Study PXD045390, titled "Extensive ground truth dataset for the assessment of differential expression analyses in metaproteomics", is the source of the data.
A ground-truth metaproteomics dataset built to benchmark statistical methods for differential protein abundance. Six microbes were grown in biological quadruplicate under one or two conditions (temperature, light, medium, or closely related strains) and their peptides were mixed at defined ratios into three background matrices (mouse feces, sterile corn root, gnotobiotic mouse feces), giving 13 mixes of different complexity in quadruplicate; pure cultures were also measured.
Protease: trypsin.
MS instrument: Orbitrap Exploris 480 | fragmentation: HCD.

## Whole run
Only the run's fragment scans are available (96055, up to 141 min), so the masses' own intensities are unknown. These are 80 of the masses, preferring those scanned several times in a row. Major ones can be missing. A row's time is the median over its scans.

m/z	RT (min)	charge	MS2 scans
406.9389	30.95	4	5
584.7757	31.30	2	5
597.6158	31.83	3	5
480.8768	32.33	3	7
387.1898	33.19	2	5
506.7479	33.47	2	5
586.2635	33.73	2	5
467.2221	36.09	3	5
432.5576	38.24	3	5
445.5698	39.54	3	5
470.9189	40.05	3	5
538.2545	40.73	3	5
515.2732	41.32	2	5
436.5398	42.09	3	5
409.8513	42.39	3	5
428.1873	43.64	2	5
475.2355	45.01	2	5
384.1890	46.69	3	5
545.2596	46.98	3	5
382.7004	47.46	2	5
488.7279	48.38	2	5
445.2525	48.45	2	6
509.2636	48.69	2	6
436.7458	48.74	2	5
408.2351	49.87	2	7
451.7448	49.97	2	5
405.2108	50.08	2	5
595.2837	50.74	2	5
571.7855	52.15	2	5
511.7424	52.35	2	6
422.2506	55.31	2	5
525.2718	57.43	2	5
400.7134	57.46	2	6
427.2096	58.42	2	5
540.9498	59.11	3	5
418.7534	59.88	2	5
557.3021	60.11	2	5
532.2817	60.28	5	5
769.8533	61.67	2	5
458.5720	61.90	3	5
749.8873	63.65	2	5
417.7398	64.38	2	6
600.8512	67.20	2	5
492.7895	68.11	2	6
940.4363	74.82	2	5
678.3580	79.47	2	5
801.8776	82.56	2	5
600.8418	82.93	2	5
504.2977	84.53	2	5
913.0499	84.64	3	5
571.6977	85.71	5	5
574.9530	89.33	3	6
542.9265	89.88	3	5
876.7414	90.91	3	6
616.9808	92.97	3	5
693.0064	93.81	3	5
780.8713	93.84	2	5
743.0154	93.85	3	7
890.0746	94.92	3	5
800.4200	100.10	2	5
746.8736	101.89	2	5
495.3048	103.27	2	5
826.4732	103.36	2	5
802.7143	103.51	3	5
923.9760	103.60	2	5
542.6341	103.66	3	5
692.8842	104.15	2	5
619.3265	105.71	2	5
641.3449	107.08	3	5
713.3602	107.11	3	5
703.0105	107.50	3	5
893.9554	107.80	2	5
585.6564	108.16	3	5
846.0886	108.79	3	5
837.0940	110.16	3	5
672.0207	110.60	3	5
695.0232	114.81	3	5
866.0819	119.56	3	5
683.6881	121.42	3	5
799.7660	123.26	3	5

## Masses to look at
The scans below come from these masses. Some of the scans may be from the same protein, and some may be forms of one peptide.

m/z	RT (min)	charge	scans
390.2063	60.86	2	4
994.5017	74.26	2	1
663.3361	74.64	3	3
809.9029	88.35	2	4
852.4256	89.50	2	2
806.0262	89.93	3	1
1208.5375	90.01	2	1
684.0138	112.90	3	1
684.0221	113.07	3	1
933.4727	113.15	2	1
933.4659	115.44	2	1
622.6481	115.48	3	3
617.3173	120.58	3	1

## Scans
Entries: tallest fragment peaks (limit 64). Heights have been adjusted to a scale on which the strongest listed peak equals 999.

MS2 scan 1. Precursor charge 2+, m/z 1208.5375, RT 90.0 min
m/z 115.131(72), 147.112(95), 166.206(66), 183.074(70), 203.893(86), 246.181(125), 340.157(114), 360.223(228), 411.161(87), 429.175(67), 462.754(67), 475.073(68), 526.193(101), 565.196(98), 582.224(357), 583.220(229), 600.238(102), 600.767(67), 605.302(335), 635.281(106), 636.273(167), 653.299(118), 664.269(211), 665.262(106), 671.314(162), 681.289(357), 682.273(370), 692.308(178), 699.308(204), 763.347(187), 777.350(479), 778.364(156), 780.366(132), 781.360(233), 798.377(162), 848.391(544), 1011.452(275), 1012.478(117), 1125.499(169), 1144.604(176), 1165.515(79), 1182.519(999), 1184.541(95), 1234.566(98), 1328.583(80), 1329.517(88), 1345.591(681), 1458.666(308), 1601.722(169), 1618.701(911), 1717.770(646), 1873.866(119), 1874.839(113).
Rank 1: EANGGNGVVC(cam)LYGNYAGDNMNVK
ID confidence: 99%
Annotation:
- y11, 1182.52
- y14, 1618.70
- y12, 1345.59
- y15, 1717.77
- y8, 848.39
- y7, 777.35
- b8-NH3, 682.27
- b7-H2O, 582.22
- b8-H2O, 681.29
- y5, 605.30
- y13, 1458.67
- y9, 1011.45
- b9-NH3, 781.36
- b7-NH3, 583.22
- y3, 360.22
- b8, 699.31
- y10, 1125.50
- a8, 671.31
- b9, 798.38
- b9-H2O, 780.37
- y2, 246.18
- y17, 1873.87
- b7, 600.24
- b6-NH3, 526.19
- b12, 1234.57
- y1, 147.11
- b5-H2O, 411.16
- y12-NH3, 1328.58
- y11-NH3, 1165.52
- b2-H2O, 183.07
- b5, 429.18

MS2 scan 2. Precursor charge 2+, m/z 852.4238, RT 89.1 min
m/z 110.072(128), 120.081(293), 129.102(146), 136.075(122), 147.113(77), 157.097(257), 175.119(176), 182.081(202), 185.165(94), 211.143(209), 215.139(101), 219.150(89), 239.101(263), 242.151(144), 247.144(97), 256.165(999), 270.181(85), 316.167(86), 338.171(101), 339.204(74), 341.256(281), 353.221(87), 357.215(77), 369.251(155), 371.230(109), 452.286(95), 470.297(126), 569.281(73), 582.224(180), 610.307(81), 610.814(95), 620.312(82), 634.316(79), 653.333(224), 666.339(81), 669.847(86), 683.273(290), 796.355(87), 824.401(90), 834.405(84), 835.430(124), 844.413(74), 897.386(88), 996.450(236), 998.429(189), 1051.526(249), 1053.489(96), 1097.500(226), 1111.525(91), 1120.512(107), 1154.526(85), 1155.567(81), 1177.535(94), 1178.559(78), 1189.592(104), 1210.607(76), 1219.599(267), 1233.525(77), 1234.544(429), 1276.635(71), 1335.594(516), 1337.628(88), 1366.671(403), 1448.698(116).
Rank 1: VGVITGGGSGHEPAFVGY
ID confidence: 99%
Annotation:
- b3, 256.17
- y14, 1335.59
- y13, 1234.54
- b15, 1366.67
- immonium F, 120.08
- a4, 341.26
- b14, 1219.60
- y2, 239.10
- b2, 157.10
- b12, 1051.53
- y6, 653.33
- y1, 182.08
- b4, 369.25
- a2, 129.10
- immonium H, 110.07
- b5, 470.30
- immonium Y, 136.08
- y15, 1448.70
- internal GVIT, 371.23
- y11, 1120.51
- internal IT, 215.14
- y3, 338.17
- internal FV, 247.14
- b5-H2O, 452.29
- b14++ iso1, 610.81
- y12, 1177.54
- internal FV-CO, 219.15
- internal PAF, 316.17
- internal GVI, 270.18
- b14++, 610.31

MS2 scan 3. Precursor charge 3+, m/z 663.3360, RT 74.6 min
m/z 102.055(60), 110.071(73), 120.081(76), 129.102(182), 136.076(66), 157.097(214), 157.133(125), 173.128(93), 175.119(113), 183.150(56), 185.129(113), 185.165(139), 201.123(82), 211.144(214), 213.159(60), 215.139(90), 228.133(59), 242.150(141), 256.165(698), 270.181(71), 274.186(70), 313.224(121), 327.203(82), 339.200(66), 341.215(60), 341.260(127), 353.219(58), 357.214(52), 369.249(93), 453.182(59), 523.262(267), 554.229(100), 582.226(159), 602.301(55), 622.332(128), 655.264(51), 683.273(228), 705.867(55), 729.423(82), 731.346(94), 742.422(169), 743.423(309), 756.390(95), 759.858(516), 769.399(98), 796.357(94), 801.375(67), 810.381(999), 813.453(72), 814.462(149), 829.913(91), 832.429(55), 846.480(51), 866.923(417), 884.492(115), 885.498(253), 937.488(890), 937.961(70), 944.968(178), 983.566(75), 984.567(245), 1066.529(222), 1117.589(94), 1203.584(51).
Against scan 2, the neutral mass is about 284.15 Da heavier. The peaks in common include that scan's b2, b3 and b4. Moved by the same mass: scan 2's y2 to 523.26 (y5 here), y3 to 622.33 (y6 here), y6 to 937.49 (y9 here).
Rank 1: VGVITGGGSGHEPAFVGYAGR
ID confidence: 99%
Annotation:
- y17++, 810.38
- y9, 937.49
- b3, 256.17
- y16++, 759.86
- y18++, 866.92
- y5, 523.26
- y10, 1066.53
- b2, 157.10
- a2, 129.10
- y20++, 944.97
- internal VI-CO, 185.17
- y6, 622.33
- y1, 175.12
- y7, 769.40
- y15++, 731.35
- b4, 369.25
- internal IT, 215.14
- immonium F, 120.08
- immonium H, 110.07
- internal GVI, 270.18
- y17-H2O++, 801.38
- immonium Y, 136.08
- immonium E, 102.06
- internal VI, 213.16
- y11++, 602.30
- y11, 1203.58
Further peaks fit a co-eluting peptide: IAGVVAAPASQLAR (2+), giving b2 185.13, b3 242.15, y7 742.42, y8 813.45, y9 884.49, y10 983.57

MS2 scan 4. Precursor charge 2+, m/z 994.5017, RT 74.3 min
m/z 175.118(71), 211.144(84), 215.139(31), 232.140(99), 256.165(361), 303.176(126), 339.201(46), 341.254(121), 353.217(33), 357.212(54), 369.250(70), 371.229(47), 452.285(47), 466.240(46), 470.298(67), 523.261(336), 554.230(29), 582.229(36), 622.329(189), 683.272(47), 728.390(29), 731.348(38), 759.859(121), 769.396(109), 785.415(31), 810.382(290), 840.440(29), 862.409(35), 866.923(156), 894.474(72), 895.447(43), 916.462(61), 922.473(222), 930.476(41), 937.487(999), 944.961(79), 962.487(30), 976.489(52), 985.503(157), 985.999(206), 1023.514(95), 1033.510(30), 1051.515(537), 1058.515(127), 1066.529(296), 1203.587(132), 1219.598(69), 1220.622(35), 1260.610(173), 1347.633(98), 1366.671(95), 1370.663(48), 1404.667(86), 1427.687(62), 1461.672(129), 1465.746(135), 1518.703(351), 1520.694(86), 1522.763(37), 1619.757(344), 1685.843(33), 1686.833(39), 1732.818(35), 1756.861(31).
Same neutral mass as scan 3, in a different charge state and at about the same time. Recurring here: scan 3's y9, y10, y11, y15++, y16++, y17++, y18++ and y20++.
Rank 1: VGVITGGGSGHEPAFVGYAGR
ID confidence: 99%
Annotation:
- y9, 937.49
- b12, 1051.52
- b3, 256.17
- y16, 1518.70
- y17, 1619.76
- y5, 523.26
- y10, 1066.53
- y17++, 810.38
- b11, 922.47
- parent-NH3++, 986.00
- y6, 622.33
- y12, 1260.61
- parent-H2O++, 985.50
- y18++, 866.92
- b16, 1465.75
- y11, 1203.59
- y15, 1461.67
- y3, 303.18
- y16++, 759.86
- a4, 341.25
- y7, 769.40
- y2, 232.14
- y13, 1347.63
- a12, 1023.51
- b15, 1366.67
- y14, 1404.67
- y20++, 944.96
- a11, 894.47
- y1, 175.12
- b4, 369.25
- b14, 1219.60
- b5, 470.30
- y19++, 916.46
- b5-H2O, 452.29
- internal GVIT, 371.23
- y4, 466.24
- b18 iso1, 1686.83
- y15++, 731.35
- b17, 1522.76
- y18, 1732.82
- b18, 1685.84
- b10, 785.42
- internal IT, 215.14
- b19, 1756.86
- b12-H2O, 1033.51
- y8, 840.44
- b9, 728.39

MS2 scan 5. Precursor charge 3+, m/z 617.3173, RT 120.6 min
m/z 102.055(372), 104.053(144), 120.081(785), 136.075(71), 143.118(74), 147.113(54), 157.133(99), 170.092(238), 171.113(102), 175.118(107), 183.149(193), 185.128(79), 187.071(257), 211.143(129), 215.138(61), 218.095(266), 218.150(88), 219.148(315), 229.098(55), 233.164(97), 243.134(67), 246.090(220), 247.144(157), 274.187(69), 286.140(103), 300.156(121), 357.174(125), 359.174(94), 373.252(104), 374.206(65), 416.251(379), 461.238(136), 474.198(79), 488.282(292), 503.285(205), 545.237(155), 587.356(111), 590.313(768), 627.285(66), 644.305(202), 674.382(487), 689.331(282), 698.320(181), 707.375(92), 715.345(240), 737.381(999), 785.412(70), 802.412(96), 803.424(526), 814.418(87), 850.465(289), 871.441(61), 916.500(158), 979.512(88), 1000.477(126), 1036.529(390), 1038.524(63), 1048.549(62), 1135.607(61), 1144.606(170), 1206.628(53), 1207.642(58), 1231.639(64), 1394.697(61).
Rank 1: NMLDAVAVGELFSSPTAK
ID confidence: 99%
Annotation:
- y7, 737.38
- immonium F, 120.08
- y6, 590.31
- y10, 1036.53
- y4, 416.25
- immonium E, 102.06
- y8, 850.47
- a2, 218.10
- internal DA, 187.07
- b7, 715.35
- b2, 246.09
- y5, 503.29
- b6, 644.31
- b7-NH3, 698.32
- b5, 545.24
- immonium M, 104.05
- b10, 1000.48
- internal DAVA, 357.17
- internal LDA, 300.16
- internal DAV, 286.14
- internal AV, 171.11
- b3, 359.17
- y9, 979.51
- y2, 218.15
- b8, 814.42
- b4, 474.20
- internal AV-CO, 143.12
- internal EL, 243.13
- b6-NH3, 627.29
- b9, 871.44
- internal EL-CO, 215.14
- y11, 1135.61
- y12 iso1, 1207.64
- y1, 147.11
- y12, 1206.63
Further peaks fit a co-eluting peptide: VFPIYSPMIESVDVVR (3+), giving y1 175.12, b2 247.14, y2 274.19, y4 488.28, y6 674.38, b6 707.38, y7 803.42, b9 1048.55, y10 1144.61, y11 1231.64, y12 1394.70

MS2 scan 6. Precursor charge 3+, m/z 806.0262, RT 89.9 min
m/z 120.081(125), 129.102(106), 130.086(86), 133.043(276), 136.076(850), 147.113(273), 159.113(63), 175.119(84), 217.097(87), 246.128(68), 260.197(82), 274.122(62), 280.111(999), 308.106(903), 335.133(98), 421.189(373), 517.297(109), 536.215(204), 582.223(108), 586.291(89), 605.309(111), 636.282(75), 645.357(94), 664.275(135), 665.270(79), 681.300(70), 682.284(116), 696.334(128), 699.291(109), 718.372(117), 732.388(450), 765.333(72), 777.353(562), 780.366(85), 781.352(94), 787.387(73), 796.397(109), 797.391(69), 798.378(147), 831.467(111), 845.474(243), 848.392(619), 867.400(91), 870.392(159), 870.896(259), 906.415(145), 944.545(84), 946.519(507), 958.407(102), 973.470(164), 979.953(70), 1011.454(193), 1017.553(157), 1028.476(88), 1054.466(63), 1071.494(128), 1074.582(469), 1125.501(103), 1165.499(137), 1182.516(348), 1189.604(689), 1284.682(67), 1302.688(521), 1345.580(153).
The same neutral mass as scan 1, at another charge and at about the same time. The peaks in common include that scan's y1, y5, y7, y8, y9, y10, y11 and y12.
Rank 1: EANGGNGVVC(cam)LYGNYAGDNMNVK
ID confidence: 90%
Annotation:
- immonium Y, 136.08
- y8, 848.39
- y7, 777.35
- y11, 1182.52
- immonium C(cam), 133.04
- y1, 147.11
- y9, 1011.45
- y12, 1345.58
- b9, 798.38
- y11-NH3, 1165.50
- b11, 1071.49
- b8-NH3, 682.28
- y5, 605.31
- b7-H2O, 582.22
- y1-H2O, 129.10
- y10, 1125.50
- b10, 958.41
- internal YGN, 335.13
- b9-NH3, 781.35
- y1-NH3, 130.09
- b9-H2O, 780.37
- b8-H2O, 681.30
- b11-NH3, 1054.47
Further peaks fit a co-eluting peptide: C(cam)FLDGATLSQEQIK (2+), giving y2 260.20, b2 308.11, b3 421.19, y4 517.30, b4 536.22, y5 645.36, b6 664.28, y6 732.39, y7 845.47, y8 946.52, y9 1017.55, y10 1074.58, y11 1189.60, y12 1302.69

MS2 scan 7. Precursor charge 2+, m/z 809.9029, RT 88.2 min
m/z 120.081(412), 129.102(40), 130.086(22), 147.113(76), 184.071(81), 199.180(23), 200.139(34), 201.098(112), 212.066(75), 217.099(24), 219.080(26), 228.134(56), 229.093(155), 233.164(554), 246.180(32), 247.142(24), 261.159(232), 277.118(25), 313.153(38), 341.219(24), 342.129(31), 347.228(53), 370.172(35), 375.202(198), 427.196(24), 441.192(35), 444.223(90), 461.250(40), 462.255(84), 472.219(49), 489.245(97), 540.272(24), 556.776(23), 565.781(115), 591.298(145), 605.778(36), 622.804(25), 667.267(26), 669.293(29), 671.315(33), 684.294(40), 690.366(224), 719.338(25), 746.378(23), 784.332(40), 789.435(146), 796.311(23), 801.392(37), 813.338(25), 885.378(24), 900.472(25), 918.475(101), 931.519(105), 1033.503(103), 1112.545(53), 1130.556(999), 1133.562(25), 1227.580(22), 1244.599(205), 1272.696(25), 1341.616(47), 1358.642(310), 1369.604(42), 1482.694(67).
Rank 1: FINNPDEVVEDTVK
ID confidence: 99%
Annotation:
- y10, 1130.56
- a2, 233.16
- immonium F, 120.08
- y12, 1358.64
- b2, 261.16
- y6, 690.37
- y11, 1244.60
- b3, 375.20
- internal NN, 229.09
- y7, 789.44
- y5, 591.30
- y10++, 565.78
- internal NN-CO, 201.10
- y9, 1033.50
- y8, 918.48
- b4, 489.25
- y4, 462.26
- y1, 147.11
- internal IN, 228.13
- y3, 347.23
- y10-H2O, 1112.55
- b4-NH3, 472.22
- y12-NH3, 1341.62
- b6-NH3, 684.29
- y1-H2O, 129.10
- a4, 461.25
- parent-NH3++, 801.39
- internal IN-CO, 200.14
- y12-NH3++, 671.32
- y2, 246.18
- internal PDE, 342.13
- b7-NH3, 813.34
- y11++, 622.80
- y8-H2O, 900.47
- y10-H2O++, 556.78
- y1-NH3, 130.09
- y11-NH3, 1227.58

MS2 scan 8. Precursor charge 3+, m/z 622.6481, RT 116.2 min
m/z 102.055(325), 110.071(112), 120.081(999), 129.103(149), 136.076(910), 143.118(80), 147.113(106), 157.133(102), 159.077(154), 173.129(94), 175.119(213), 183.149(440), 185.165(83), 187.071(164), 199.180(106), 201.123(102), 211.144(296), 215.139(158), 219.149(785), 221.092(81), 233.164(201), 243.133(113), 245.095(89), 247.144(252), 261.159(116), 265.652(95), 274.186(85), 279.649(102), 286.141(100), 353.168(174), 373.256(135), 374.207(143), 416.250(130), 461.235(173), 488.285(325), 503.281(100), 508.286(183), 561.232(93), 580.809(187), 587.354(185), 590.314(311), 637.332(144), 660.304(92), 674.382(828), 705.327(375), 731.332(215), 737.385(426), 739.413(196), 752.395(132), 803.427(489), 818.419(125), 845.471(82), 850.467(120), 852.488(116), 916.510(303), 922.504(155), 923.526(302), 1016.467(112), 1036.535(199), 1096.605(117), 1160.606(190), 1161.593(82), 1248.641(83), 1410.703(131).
Compared with scan 5, the neutral mass is about 15.99 Da heavier. The peaks in common include that scan's y1, y4, y5, y6, y7, y8 and y10. Moved by the same mass: that scan's b5 to 561.23, b6 to 660.30, b7 to 731.33, b10 to 1016.47.
Rank 1: NM(ox)LDAVAVGELFSSPTAK
ID confidence: 99%
Annotation:
- immonium F, 120.08
- y7, 737.39
- immonium E, 102.06
- y6, 590.31
- b7, 731.33
- y10, 1036.54
- y1-H2O, 129.10
- y4, 416.25
- y8, 850.47
- b10, 1016.47
- y1, 147.11
- y2-NH3, 201.12
- y5, 503.28
- internal DAV, 286.14
- b5, 561.23
- b6, 660.30
Further peaks fit a co-eluting peptide: VFPIYSPM(ox)IESVDVVR (3+), giving y1 175.12, b2 247.14, y2 274.19, y3 373.26, y4 488.29, y5 587.35, y6 674.38, y7 803.43, y8 916.51

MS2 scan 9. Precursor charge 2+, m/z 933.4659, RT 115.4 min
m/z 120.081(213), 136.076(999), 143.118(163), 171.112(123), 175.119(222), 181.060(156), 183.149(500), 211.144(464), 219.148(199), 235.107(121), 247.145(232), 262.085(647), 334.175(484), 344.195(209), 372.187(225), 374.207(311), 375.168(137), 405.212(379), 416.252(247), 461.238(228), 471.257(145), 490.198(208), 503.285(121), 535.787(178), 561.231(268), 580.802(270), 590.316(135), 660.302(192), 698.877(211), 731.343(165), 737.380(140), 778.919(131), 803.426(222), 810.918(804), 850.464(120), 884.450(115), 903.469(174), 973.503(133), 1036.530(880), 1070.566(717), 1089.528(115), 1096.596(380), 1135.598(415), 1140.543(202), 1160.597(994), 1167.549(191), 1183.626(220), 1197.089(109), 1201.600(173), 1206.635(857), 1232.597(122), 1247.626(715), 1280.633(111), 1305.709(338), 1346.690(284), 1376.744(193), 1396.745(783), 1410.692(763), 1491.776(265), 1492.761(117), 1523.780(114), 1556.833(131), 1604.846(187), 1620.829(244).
The same neutral mass as scan 8, in a different charge state. Recurring here: that scan's b6, b7, y4, y5, y6, y7, y8 and y10.
Rank 1: NM(ox)LDAVAVGELFSSPTAK
ID confidence: 99%
Annotation:
- y10, 1036.53
- y12, 1206.64
- b2, 262.09
- y11, 1135.60
- y13, 1305.71
- b5, 561.23
- y15, 1491.78
- y4, 416.25
- immonium F, 120.08
- b4, 490.20
- y14, 1376.74
- b6, 660.30
- y16, 1604.85
- b7, 731.34
- y7, 737.38
- b3, 375.17
- y6, 590.32
- y5, 503.29
- y8, 850.46
Further peaks fit a co-eluting peptide: VFPIYSPM(ox)IESVDVVR (2+), giving y1 175.12, b2 247.15, b3 344.20, y7 803.43, y10 1160.60, y11 1247.63, y12 1410.69, y13 1523.78, y14 1620.83

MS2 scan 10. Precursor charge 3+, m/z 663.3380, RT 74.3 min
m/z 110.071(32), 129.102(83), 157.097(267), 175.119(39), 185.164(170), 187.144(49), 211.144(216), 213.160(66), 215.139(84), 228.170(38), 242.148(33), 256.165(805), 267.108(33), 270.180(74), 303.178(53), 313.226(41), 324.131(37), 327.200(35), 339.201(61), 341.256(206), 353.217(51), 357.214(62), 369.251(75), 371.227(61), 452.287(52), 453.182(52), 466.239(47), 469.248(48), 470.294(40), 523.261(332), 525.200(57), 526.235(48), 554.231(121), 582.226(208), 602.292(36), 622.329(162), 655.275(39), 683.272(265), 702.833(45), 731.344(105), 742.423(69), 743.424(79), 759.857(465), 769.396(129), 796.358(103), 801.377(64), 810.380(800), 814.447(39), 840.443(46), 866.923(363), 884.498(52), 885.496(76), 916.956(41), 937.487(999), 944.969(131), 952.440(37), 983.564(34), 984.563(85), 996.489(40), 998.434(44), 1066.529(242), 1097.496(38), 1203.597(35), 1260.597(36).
The same neutral mass as scan 4, at another charge and at about the same time. The peaks in common include that scan's y10, y11, y12, y15++, y16++, y17++, y18++ and y20++.
Rank 1: VGVITGGGSGHEPAFVGYAGR
ID confidence: 99%
Annotation:
- y9, 937.49
- b3, 256.17
- y17++, 810.38
- y16++, 759.86
- y18++, 866.92
- y5, 523.26
- b2, 157.10
- y10, 1066.53
- a4, 341.26
- internal VI-CO, 185.16
- y6, 622.33
- y20++, 944.97
- y7, 769.40
- y15++, 731.34
- internal IT, 215.14
- a2, 129.10
- b4, 369.25
- internal GVI, 270.18
- internal VI, 213.16
- y17-H2O++, 801.38
- internal GVIT, 371.23
- y3, 303.18
- b5-H2O, 452.29
- internal IT-CO, 187.14
- y9++, 469.25
- y4, 466.24
- y8, 840.44
- y14++, 702.83
- b5, 470.29
- y1, 175.12
- a3, 228.17
- internal GHE, 324.13
- y11++, 602.29
- y12, 1260.60
- y11, 1203.60
- internal HE, 267.11
- immonium H, 110.07
Further peaks fit a co-eluting peptide: IAGVVAAPASQLAR (2+), giving b3 242.15, y7 742.42, y9 884.50, y10 983.56

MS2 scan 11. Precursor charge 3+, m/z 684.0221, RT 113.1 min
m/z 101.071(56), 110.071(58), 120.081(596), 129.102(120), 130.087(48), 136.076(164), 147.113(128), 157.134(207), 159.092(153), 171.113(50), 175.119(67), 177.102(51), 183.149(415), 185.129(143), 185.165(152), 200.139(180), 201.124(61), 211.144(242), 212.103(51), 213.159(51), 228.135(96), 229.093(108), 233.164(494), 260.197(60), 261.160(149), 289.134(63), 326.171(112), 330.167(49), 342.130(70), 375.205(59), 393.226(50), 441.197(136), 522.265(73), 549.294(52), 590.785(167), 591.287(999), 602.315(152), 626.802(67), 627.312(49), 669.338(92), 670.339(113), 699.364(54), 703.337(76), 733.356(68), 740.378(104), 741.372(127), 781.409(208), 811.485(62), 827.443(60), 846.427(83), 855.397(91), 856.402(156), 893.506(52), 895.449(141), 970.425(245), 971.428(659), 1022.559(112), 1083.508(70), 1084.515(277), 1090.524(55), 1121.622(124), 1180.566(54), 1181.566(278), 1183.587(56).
Relative to scan 7, this peptide measures about 431.25 Da heavier. Shared peaks include scan 7's b2, b3 and y1. Shifted by that mass, divided by the ion's charge: scan 7's y4 to 893.51 (y8 here), y5 to 1022.56 (y9 here), y6 to 1121.62 (y10 here), y10++ to 781.41 (y14++ here).
Rank 1: FINNPDEVVEDTVKGFVK
ID confidence: 90%
Annotation:
- immonium F, 120.08
- a2, 233.16
- y14++, 781.41
- b2, 261.16
- y16++, 895.45
- internal PDEV, 441.20
- y1, 147.11
- y10, 1121.62
- y1-H2O, 129.10
- y9, 1022.56
- internal PDE, 342.13
- b3, 375.21
- y8, 893.51
- y1-NH3, 130.09
Further peaks fit a co-eluting peptide: LAPLDDAFEFAR (2+), giving y1 175.12, b2 185.13, y3 393.23, y4 522.27, y5 669.34, y6 740.38, y7 855.40, y8 970.43, y9 1083.51, y10 1180.57

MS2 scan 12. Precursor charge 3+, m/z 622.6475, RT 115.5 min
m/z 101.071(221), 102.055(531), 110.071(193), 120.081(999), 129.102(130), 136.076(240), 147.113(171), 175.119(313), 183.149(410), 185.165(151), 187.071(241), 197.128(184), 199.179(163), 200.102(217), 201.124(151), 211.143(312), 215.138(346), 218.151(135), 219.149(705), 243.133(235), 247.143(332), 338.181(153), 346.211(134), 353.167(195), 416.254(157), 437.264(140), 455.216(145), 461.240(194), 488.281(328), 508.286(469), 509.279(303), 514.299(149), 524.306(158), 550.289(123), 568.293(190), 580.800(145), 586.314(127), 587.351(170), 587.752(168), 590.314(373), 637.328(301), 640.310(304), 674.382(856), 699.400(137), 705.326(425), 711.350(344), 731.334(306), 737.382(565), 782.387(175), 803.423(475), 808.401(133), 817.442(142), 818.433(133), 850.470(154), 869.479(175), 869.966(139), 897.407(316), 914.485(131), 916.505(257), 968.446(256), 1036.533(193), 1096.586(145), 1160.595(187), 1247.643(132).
The same precursor as scan 8. Shared peaks include scan 8's b7, y1, y4, y6, y7, y8 and y10.
Rank 1: NM(ox)LDAVAVGELFSSPTAK
ID confidence: 90%
Annotation:
- immonium F, 120.08
- y7, 737.38
- immonium E, 102.06
- y6, 590.31
- b7, 731.33
- y10, 1036.53
- y11++, 568.29
- y1, 147.11
- y4, 416.25
- y8, 850.47
- y2-NH3, 201.12
- y2, 218.15
- y1-H2O, 129.10
Further peaks fit a co-eluting peptide: EIETLLAQADAAMYQAK (3+), giving b2 243.13, y3 346.21, y5 640.31, y6 711.35, y7 782.39, y9 968.45

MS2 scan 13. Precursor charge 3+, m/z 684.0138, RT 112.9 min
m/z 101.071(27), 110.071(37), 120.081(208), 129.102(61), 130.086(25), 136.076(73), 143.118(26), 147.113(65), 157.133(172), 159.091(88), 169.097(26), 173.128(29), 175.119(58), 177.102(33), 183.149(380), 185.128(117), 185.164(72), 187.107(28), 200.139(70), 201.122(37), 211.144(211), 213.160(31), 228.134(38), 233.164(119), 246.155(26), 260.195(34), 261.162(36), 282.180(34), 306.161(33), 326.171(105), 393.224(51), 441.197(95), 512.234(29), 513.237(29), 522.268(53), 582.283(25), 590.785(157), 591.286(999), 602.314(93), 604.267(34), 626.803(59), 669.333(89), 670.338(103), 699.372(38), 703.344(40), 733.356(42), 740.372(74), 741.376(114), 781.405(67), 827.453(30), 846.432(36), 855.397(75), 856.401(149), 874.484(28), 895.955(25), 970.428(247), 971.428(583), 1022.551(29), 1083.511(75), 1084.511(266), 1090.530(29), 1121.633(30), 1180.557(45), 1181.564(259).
The same precursor as scan 11 and at about the same time. Recurring here: that scan's b2, y1, y9, y10 and y14++.
Rank 1: FINNPDEVVEDTVKGFVK
ID confidence: 90%
Annotation:
- immonium F, 120.08
- a2, 233.16
- y14++, 781.41
- y1, 147.11
- y1-H2O, 129.10
- b2, 261.16
- y10, 1121.63
- y9, 1022.55
- y1-NH3, 130.09
Further peaks fit a co-eluting peptide: LAPLDDAFEFAR (2+), giving y1 175.12, b2 185.13, y2 246.16, b3 282.18, y3 393.22, y4 522.27, y5 669.33, y6 740.37, y7 855.40, y8 970.43, y9 1083.51, y10 1180.56

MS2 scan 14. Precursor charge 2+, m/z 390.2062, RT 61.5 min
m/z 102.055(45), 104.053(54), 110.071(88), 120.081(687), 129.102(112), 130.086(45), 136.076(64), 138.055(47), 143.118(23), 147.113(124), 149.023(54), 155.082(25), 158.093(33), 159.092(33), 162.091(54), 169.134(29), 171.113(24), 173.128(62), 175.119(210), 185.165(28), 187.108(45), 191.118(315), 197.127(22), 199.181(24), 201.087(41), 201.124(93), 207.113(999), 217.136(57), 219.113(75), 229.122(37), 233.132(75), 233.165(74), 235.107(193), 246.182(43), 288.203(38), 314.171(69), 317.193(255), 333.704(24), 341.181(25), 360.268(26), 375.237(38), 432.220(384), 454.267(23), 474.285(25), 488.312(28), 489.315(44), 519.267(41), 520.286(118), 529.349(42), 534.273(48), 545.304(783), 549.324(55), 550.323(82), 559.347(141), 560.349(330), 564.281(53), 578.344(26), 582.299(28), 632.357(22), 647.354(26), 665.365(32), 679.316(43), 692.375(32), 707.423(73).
Rank 1: SFLDAAR
ID confidence: 95%
Annotation:
- a2, 207.11
- y5, 545.30
- immonium F, 120.08
- y4, 432.22
- y3, 317.19
- y1, 175.12
- b2, 235.11
- y1-NH3, 158.09
- y6, 692.38

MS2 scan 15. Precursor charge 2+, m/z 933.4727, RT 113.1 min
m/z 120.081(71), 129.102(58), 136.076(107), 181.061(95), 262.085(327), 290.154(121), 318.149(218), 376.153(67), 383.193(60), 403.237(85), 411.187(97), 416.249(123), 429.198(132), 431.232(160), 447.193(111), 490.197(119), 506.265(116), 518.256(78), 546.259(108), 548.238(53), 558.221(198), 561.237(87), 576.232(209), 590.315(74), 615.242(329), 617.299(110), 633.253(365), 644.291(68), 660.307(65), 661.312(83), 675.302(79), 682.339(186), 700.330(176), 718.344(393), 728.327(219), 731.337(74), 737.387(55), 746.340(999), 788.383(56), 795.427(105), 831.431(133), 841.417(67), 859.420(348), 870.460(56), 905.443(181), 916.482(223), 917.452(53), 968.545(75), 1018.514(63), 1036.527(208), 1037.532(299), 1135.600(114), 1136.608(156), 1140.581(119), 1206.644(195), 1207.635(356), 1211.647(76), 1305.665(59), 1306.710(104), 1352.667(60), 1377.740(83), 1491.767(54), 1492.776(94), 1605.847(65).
Same neutral mass as scan 8, at another charge, but 3 min earlier. Shared peaks include scan 8's b5, b6, b7, y4, y6, y7 and y10.
Rank 1: NM(ox)LDAVAVGELFSSPTAK
ID confidence: 99%
Annotation:
- b2, 262.09
- y10, 1036.53
- y12, 1206.64
- y11 iso1, 1136.61
- y4, 416.25
- b4, 490.20
- y11, 1135.60
- y15 iso1, 1492.78
- b5, 561.24
- b7, 731.34
- y6, 590.32
- immonium F, 120.08
- b6, 660.31
- y10-H2O, 1018.51
- y1-H2O, 129.10
- y7, 737.39
- y15, 1491.77

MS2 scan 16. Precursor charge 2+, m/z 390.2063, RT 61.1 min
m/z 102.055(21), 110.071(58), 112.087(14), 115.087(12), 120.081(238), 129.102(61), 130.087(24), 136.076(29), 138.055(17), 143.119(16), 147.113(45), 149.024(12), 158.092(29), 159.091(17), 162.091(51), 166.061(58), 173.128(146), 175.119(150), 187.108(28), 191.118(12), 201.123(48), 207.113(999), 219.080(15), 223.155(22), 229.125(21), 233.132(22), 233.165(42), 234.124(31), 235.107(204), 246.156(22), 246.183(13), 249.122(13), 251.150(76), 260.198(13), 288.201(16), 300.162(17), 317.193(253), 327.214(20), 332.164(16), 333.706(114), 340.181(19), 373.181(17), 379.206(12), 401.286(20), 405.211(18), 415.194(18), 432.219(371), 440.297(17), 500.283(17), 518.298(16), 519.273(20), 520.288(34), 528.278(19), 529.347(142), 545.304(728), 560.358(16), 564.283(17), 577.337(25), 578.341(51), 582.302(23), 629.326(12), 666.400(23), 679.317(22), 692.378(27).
Same precursor as scan 14 and at about the same time. Shared peaks include scan 14's b2, y1, y3, y4, y5 and y6.
Rank 1: SFLDAAR
ID confidence: 99%
Annotation:
- a2, 207.11
- y5, 545.30
- y4, 432.22
- y3, 317.19
- immonium F, 120.08
- b2, 235.11
- y1, 175.12
- y1-NH3, 158.09
- y6, 692.38
- y2, 246.16
- y5-NH3, 528.28
- y4-NH3, 415.19
- immonium R-NH3, 112.09

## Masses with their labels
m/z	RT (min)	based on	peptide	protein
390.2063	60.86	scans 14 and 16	SFLDAAR	dhaK3
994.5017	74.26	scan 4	VGVITGGGSGHEPAFVGYAGR	dhaK3
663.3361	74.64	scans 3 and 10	VGVITGGGSGHEPAFVGYAGR	dhaK3
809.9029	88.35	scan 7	FINNPDEVVEDTVK	dhaK3
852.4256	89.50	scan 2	VGVITGGGSGHEPAFVGY	dhaK3
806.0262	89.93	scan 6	EANGGNGVVC(cam)LYGNYAGDNMNVK	dhaK3
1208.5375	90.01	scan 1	EANGGNGVVC(cam)LYGNYAGDNMNVK	dhaK3
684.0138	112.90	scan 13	FINNPDEVVEDTVKGFVK	dhaK3
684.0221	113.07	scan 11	FINNPDEVVEDTVKGFVK	dhaK3
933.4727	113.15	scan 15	NM(ox)LDAVAVGELFSSPTAK	dhaK3
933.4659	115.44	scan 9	NM(ox)LDAVAVGELFSSPTAK	dhaK3
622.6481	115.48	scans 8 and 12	NM(ox)LDAVAVGELFSSPTAK	dhaK3
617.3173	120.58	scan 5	NMLDAVAVGELFSSPTAK	dhaK3

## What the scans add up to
- Scans 1, 2, 3, 4, 5, 6, 7, 8, 9, 10, 11, 12, 13, 14, 15 and 16: 7 peptides of PTS-dependent dihydroxyacetone kinase, dihydroxyacetone binding subunit (dhaK3, Q1MIG6, Rhizobium johnstonii). These scans cover residues 4-21 and 48-116 of its 331 residues.